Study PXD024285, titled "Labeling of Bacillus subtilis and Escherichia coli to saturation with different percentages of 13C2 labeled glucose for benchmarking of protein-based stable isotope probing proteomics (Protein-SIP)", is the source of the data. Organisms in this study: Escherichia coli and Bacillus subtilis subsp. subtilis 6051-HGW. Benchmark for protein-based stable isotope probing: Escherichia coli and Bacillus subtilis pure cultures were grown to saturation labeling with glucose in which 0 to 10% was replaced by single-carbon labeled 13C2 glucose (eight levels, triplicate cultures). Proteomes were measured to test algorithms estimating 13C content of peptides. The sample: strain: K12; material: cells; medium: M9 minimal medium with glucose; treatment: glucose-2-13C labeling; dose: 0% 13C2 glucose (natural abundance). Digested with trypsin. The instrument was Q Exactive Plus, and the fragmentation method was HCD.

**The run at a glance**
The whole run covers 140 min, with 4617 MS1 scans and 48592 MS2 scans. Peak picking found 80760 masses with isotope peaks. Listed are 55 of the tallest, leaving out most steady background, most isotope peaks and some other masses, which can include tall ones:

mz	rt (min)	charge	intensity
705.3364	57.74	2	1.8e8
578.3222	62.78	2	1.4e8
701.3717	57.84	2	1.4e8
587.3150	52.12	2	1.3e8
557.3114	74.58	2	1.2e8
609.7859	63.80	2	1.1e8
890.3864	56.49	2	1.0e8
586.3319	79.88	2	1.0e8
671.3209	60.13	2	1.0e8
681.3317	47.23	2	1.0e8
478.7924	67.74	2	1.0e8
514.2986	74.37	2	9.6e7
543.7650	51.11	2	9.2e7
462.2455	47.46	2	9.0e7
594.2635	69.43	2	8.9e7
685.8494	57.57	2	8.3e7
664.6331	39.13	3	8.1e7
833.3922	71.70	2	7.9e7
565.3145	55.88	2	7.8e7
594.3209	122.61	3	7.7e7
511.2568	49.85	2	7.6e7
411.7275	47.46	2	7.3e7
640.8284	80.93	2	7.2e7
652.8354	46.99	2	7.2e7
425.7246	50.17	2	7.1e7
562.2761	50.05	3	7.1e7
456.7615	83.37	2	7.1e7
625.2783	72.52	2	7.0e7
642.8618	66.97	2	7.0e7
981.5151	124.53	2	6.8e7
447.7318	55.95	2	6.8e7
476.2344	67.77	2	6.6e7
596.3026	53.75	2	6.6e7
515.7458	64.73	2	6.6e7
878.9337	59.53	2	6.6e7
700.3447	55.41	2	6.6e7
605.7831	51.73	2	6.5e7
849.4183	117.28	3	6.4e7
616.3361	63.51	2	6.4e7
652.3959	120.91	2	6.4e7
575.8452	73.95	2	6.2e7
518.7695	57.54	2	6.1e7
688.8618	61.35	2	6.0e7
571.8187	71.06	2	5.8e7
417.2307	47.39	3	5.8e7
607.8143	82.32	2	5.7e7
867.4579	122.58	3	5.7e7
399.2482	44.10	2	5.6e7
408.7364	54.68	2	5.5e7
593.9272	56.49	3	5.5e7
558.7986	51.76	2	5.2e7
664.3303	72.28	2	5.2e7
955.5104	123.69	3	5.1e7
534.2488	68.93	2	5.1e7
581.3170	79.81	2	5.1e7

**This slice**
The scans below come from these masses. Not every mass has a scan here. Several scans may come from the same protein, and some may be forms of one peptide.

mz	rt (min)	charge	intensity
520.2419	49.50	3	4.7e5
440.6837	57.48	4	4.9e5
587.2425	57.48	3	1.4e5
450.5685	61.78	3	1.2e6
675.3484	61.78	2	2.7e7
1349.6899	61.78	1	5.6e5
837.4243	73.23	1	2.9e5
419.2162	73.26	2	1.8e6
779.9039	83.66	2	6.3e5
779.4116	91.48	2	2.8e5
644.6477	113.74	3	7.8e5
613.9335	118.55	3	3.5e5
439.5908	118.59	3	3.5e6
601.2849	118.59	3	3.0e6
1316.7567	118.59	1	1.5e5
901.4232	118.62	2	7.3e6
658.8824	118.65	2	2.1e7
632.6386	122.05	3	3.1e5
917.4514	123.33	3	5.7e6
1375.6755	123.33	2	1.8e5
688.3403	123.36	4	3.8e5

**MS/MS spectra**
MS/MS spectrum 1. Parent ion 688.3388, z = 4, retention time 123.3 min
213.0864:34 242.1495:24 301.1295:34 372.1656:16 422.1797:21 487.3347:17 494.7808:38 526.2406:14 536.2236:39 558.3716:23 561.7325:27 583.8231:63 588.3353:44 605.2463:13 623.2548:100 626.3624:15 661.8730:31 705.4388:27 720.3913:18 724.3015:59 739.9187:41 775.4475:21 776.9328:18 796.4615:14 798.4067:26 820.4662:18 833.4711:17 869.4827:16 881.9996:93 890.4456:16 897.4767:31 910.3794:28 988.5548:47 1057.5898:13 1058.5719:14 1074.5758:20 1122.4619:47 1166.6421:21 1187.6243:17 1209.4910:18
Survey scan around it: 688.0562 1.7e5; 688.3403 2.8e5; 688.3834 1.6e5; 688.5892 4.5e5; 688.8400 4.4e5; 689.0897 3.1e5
Best hit: GGWATAFKAPSLLQLSPDWTSNSC[Carbamidomethyl]R
Confidence: 0.90
Source protein: Colicin I receptor (cirA, P17315)
Peak annotations: 422.1797 [y3], 536.2236 [y4], 623.2548 [y5], 724.3015 [y6], 910.3794 [y7], 1122.4619 [y9], 561.7325 [y9 2+], 1209.4910 [y10], 605.2463 [y10 2+], 301.1295 [b3], 372.1656 [b4], 890.4456 [b9], 1187.6243 [b12], 526.2406 [b6-H2O]

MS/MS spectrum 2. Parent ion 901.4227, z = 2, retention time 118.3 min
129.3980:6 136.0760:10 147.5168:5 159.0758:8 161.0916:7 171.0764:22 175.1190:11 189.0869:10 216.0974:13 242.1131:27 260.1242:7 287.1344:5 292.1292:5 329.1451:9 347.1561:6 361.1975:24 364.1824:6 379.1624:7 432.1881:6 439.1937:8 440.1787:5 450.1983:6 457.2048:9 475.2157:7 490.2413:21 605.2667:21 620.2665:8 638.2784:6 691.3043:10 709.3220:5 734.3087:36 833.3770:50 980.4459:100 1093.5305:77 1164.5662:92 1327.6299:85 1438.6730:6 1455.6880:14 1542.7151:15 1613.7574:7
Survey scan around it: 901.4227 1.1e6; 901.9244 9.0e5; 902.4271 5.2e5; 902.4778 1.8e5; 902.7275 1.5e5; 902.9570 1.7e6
Best hit: TSASQYALFVEDEWR
Confidence: 0.99
Source protein: Colicin I receptor (cirA, P17315)
Peak annotations: 175.1190 [y1], 361.1975 [y2], 490.2413 [y3], 605.2667 [y4], 734.3087 [y5], 833.3770 [y6], 980.4459 [y7], 1093.5305 [y8], 1164.5662 [y9], 1327.6299 [y10], 1455.6880 [y11], 1542.7151 [y12], 1613.7574 [y13], 189.0869 [b2], 260.1242 [b3], 347.1561 [b4], 475.2157 [b5], 638.2784 [b6], 1438.6730 [y11-NH3], 171.0764 [b2-H2O], 242.1131 [b3-H2O], 329.1451 [b4-H2O], 457.2048 [b5-H2O], 620.2665 [b6-H2O], 691.3043 [b7-H2O], 161.0916 [a2], 159.0758 [int. SA], 216.0974 [int. SQ], 287.1344 [int. ASQ], 292.1292 [int. QY], 379.1624 [int. SQY], 450.1983 [int. ASQY], 136.0760 [Y immonium]

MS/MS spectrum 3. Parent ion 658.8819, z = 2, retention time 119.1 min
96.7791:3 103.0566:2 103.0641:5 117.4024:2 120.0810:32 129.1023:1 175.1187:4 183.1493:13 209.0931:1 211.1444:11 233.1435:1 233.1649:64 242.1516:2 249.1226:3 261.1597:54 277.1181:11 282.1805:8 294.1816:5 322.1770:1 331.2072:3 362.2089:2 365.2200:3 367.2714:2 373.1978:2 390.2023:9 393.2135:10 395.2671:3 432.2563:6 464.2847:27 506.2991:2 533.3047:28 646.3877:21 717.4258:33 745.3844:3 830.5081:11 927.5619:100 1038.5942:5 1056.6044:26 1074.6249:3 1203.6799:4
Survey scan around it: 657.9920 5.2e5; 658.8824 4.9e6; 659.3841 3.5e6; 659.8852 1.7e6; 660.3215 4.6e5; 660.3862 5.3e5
Best hit: IFEPLALTTGVR
Confidence: 0.99
Source protein: Colicin I receptor (cirA, P17315)
Peak annotations: 175.1187 [y1], 331.2072 [y3], 432.2563 [y4], 533.3047 [y5], 646.3877 [y6], 717.4258 [y7], 830.5081 [y8], 927.5619 [y9], 464.2847 [y9 2+], 1056.6044 [y10], 1203.6799 [y11], 261.1597 [b2], 390.2023 [b3], 1038.5942 [y10-H2O], 233.1649 [a2], 362.2089 [a3], 183.1493 [int. PL-CO], 211.1444 [int. PL], 249.1226 [int. FE-CO], 277.1181 [int. FE], 282.1805 [int. PLA], 395.2671 [int. PLAL], 120.0810 [F immonium]

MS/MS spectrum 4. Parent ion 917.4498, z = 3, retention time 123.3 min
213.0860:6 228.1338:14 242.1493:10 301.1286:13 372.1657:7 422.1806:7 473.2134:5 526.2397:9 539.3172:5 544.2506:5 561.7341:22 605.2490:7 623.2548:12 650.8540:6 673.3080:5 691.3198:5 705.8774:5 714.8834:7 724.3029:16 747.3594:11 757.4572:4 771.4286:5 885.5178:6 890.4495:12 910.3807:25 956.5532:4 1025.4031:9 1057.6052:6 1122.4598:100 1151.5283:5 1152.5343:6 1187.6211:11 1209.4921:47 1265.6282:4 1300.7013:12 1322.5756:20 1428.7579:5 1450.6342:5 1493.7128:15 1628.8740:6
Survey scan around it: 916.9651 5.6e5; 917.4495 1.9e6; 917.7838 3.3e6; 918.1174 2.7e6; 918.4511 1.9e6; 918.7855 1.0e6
Same neutral mass as scan 1, in a different charge state and at about the same time. Shared peaks include that scan's y3, y5, y6, y7, y9, y9 2+, y10 and y10 2+.
Best hit: GGWATAFKAPSLLQLSPDWTSNSC[Carbamidomethyl]R
Confidence: 0.99
Source protein: Colicin I receptor (cirA, P17315)
Peak annotations: 422.1806 [y3], 623.2548 [y5], 724.3029 [y6], 910.3807 [y7], 1025.4031 [y8], 1122.4598 [y9], 561.7341 [y9 2+], 1209.4921 [y10], 605.2490 [y10 2+], 1322.5756 [y11], 1450.6342 [y12], 301.1286 [b3], 372.1657 [b4], 473.2134 [b5], 544.2506 [b6], 691.3198 [b7], 890.4495 [b9], 1187.6211 [b12], 1300.7013 [b13], 650.8540 [b13 2+], 1428.7579 [b14], 714.8834 [b14 2+], 771.4286 [b15 2+], 1628.8740 [b16], 526.2397 [b6-H2O], 673.3080 [b7-H2O], 705.8774 [b14-H2O 2+], 213.0860 [int. PD], 242.1493 [int. LQ], 539.3172 [int. PSLLQ]

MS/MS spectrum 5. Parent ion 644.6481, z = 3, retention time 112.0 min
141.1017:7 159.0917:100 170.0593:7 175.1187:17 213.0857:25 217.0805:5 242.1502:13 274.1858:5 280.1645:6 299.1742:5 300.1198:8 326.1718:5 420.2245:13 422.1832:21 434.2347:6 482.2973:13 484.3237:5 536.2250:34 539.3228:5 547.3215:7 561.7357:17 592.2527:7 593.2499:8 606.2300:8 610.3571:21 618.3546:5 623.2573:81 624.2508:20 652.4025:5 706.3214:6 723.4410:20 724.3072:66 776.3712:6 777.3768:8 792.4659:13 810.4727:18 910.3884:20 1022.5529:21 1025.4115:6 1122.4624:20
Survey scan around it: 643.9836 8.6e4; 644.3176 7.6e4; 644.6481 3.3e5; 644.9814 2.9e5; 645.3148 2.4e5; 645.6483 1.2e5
Compared with scan 1, this peptide measures about 818.40 Da lighter. Recurring here: that scan's y3, y4, y5, y6, y7, y9 and y9 2+.
Best hit: APSLLQLSPDWTSNSC[Carbamidomethyl]R
Confidence: 0.99
Source protein: Colicin I receptor (cirA, P17315)
Peak annotations: 175.1187 [y1], 422.1832 [y3], 536.2250 [y4], 623.2573 [y5], 724.3072 [y6], 910.3884 [y7], 1025.4115 [y8], 1122.4624 [y9], 561.7357 [y9 2+], 482.2973 [b5], 610.3571 [b6], 723.4410 [b7], 810.4727 [b8], 1022.5529 [b10], 606.2300 [y5-NH3], 792.4659 [b8-H2O], 141.1017 [a2], 213.0857 [int. PD], 242.1502 [int. LQ], 300.1198 [int. SPD], 539.3228 [int. PSLLQ], 652.4025 [int. PSLLQL], 159.0917 [W immonium]

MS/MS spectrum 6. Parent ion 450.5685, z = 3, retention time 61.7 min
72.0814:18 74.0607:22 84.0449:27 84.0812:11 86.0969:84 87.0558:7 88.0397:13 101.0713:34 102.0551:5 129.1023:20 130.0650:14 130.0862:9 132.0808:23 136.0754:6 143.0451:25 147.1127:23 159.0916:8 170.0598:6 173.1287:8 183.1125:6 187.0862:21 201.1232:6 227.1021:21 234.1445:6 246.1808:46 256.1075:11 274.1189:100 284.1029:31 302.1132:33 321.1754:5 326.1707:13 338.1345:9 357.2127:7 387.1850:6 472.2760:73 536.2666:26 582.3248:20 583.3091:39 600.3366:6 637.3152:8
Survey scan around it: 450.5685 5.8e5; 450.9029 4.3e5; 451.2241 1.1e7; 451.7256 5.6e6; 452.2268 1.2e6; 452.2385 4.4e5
Best hit: LSDAVNLTGGTSSK
Confidence: 0.99
Source protein: Colicin I receptor (cirA, P17315)
Peak annotations: 147.1127 [y1], 74.0607 [y1 2+], 234.1445 [y2], 321.1754 [y3], 536.2666 [y6], 637.3152 [y7], 201.1232 [b2], 387.1850 [b4], 129.1023 [y1-H2O], 130.0862 [y1-NH3], 183.1125 [b2-H2O], 173.1287 [a2], 72.0814 [V immonium], 84.0812 [K-NH3 immonium], 86.0969 [L/I immonium], 87.0558 [N immonium], 88.0397 [D immonium]

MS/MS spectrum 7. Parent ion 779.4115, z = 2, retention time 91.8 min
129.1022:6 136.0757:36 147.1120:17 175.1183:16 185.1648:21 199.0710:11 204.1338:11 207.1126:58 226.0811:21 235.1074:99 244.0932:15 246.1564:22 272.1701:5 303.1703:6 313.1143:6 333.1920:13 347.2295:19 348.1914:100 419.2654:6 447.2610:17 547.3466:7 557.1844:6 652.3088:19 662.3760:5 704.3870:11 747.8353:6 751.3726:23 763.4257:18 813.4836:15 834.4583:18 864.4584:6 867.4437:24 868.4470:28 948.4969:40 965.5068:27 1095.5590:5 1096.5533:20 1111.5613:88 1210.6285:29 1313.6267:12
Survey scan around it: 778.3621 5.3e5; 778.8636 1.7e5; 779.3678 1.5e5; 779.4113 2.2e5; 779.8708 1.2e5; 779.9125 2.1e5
Best hit: AYLVYNATDTVTVK
Confidence: 0.99
Source protein: Colicin I receptor (cirA, P17315)
Peak annotations: 147.1120 [y1], 347.2295 [y3], 547.3466 [y5], 662.3760 [y6], 763.4257 [y7], 834.4583 [y8], 948.4969 [y9], 1111.5613 [y10], 1210.6285 [y11], 235.1074 [b2], 348.1914 [b3], 447.2610 [b4], 129.1022 [y1-H2O], 207.1126 [a2], 419.2654 [a4], 136.0757 [Y immonium]

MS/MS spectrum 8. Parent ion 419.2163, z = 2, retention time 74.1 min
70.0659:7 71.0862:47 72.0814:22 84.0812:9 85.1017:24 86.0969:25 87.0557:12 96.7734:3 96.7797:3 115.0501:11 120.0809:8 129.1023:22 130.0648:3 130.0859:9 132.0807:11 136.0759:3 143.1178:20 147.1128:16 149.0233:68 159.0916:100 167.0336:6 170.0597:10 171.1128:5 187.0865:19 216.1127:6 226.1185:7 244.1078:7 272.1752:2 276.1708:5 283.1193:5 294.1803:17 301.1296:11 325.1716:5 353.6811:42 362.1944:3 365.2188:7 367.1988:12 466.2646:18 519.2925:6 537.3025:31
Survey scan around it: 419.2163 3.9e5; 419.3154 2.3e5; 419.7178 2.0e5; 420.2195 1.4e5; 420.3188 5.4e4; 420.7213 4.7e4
Best hit: GGWATAFK
Confidence: 0.99
Source protein: Colicin I receptor (cirA, P17315)
Peak annotations: 147.1128 [y1], 294.1803 [y2], 365.2188 [y3], 466.2646 [y4], 537.3025 [y5], 362.1944 [y6 2+], 115.0501 [b2], 301.1296 [b3], 129.1023 [y1-H2O], 130.0859 [y1-NH3], 276.1708 [y2-H2O], 519.2925 [y5-H2O], 353.6811 [y6-NH3 2+], 283.1193 [b3-H2O], 87.0557 [a2], 216.1127 [int. GW-CO], 244.1078 [int. GW], 84.0812 [K-NH3 immonium], 120.0809 [F immonium], 159.0916 [W immonium]

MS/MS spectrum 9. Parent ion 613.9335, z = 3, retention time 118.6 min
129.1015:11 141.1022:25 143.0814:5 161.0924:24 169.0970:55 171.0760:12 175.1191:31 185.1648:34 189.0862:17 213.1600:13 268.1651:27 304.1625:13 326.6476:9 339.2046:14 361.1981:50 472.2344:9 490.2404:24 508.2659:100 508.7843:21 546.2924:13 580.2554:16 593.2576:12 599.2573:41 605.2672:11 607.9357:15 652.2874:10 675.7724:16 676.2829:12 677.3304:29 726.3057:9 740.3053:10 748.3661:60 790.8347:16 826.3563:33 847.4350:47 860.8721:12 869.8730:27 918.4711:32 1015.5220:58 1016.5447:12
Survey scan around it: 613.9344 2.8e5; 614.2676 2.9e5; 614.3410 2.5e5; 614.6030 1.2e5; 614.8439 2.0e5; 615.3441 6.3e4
Relative to scan 2, the neutral mass is about 37.95 Da heavier. Shared peaks include scan 2's b2, y1, y2, y3 and y4.
Best hit: TSASQYALFVEDEWR with a calcium ion in place of two protons (+37.947 Da); the site is not settled
Confidence: 0.90
Source protein: Colicin I receptor (cirA, P17315)
Peak annotations: 175.1191 [y1], 361.1981 [y2], 490.2404 [y3], 605.2672 [y4], 790.8347 [y12 2+], 826.3563 [y13 2+], 869.8730 [y14 2+], 189.0862 [b2], 472.2344 [y3-H2O], 860.8721 [y14-H2O 2+], 171.0760 [b2-H2O], 161.0924 [a2], 607.9357 [precursor-H2O 3+]

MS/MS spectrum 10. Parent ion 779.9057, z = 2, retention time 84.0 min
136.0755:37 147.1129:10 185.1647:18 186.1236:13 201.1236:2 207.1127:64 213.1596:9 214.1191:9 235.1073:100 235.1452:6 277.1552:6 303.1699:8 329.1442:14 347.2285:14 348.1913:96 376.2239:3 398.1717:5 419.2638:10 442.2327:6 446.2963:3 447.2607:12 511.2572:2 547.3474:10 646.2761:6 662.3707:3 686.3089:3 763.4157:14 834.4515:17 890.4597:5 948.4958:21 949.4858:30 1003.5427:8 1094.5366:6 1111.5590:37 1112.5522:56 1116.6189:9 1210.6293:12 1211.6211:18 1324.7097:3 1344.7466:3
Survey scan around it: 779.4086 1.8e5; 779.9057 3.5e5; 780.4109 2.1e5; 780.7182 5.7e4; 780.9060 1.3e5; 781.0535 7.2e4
Against scan 7, this peptide measures about 0.99 Da heavier. Recurring here: scan 7's b3, b4, y1, y3, y5, y6, y7 and y8. Shifted by that mass: that scan's y9 to 949.4858, y10 to 1112.5522, y11 to 1211.6211.
Best hit: AYLVYN[Deamidated]ATDTVTVK
Confidence: 0.98
Source protein: Colicin I receptor (cirA, P17315)
Peak annotations: 147.1129 [y1], 347.2285 [y3], 446.2963 [y4], 547.3474 [y5], 662.3707 [y6], 763.4157 [y7], 834.4515 [y8], 949.4858 [y9], 1112.5522 [y10], 1211.6211 [y11], 1324.7097 [y12], 235.1073 [b2], 348.1913 [b3], 447.2607 [b4], 1094.5366 [y10-H2O], 207.1127 [a2], 419.2638 [a4], 185.1647 [int. LV-CO], 201.1236 [int. TV], 213.1596 [int. LV], 277.1552 [int. YL], 376.2239 [int. YLV], 136.0755 [Y immonium]

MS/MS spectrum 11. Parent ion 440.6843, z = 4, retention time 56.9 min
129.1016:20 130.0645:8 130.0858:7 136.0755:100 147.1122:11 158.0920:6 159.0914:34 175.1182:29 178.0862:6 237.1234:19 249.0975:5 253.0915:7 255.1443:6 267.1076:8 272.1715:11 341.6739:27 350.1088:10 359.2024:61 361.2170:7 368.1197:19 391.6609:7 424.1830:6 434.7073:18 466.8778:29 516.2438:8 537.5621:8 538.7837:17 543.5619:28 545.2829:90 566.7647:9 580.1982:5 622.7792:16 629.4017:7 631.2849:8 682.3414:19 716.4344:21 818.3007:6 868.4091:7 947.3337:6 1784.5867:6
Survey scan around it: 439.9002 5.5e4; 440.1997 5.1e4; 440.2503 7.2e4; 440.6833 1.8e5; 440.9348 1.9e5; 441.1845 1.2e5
Best hit: MDDHETYGEHWSPR
Confidence: 0.99
Source protein: Colicin I receptor (cirA, P17315)
Peak annotations: 175.1182 [y1], 272.1715 [y2], 359.2024 [y3], 545.2829 [y4], 682.3414 [y5], 341.6739 [y5 2+], 868.4091 [y7], 434.7073 [y7 2+], 516.2438 [y8 2+], 566.7647 [y9 2+], 631.2849 [y10 2+], 466.8778 [y11 3+], 543.5619 [y13 3+], 158.0920 [y1-NH3], 255.1443 [y2-NH3], 249.0975 [int. HE-H2O], 253.0915 [int. DH], 267.1076 [int. HE], 368.1197 [int. DDH], 136.0755 [Y immonium], 159.0914 [W immonium]

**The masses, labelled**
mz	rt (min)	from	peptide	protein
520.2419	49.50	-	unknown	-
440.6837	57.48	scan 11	MDDHETYGEHWSPR	cirA
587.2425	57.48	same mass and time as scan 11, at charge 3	MDDHETYGEHWSPR	cirA
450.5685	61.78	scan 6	LSDAVNLTGGTSSK	cirA
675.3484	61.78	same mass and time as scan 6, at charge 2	LSDAVNLTGGTSSK	cirA
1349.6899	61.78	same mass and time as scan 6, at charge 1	LSDAVNLTGGTSSK	cirA
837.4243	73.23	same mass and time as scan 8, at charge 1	GGWATAFK	cirA
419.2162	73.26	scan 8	GGWATAFK	cirA
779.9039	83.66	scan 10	AYLVYN[Deamidated]ATDTVTVK	cirA
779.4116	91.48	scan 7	AYLVYNATDTVTVK	cirA
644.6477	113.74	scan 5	APSLLQLSPDWTSNSC[Carbamidomethyl]R	cirA
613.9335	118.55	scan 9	TSASQYALFVEDEWR, carrying a calcium ion in place of two protons (+37.947 Da) at an undetermined site	cirA
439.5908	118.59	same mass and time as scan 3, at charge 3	IFEPLALTTGVR	cirA
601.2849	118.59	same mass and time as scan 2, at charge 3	TSASQYALFVEDEWR	cirA
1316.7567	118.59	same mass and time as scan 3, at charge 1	IFEPLALTTGVR	cirA
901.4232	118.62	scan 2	TSASQYALFVEDEWR	cirA
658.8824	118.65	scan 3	IFEPLALTTGVR	cirA
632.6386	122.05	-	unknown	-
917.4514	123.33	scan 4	GGWATAFKAPSLLQLSPDWTSNSC[Carbamidomethyl]R	cirA
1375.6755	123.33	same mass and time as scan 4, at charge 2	GGWATAFKAPSLLQLSPDWTSNSC[Carbamidomethyl]R	cirA
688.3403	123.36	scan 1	GGWATAFKAPSLLQLSPDWTSNSC[Carbamidomethyl]R	cirA

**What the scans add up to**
- Scans 1, 2, 3, 4, 5, 6, 7, 8, 9, 10 and 11: 8 peptides of Colicin I receptor (cirA, P17315). These scans cover residues 343-436 of its 663 residues.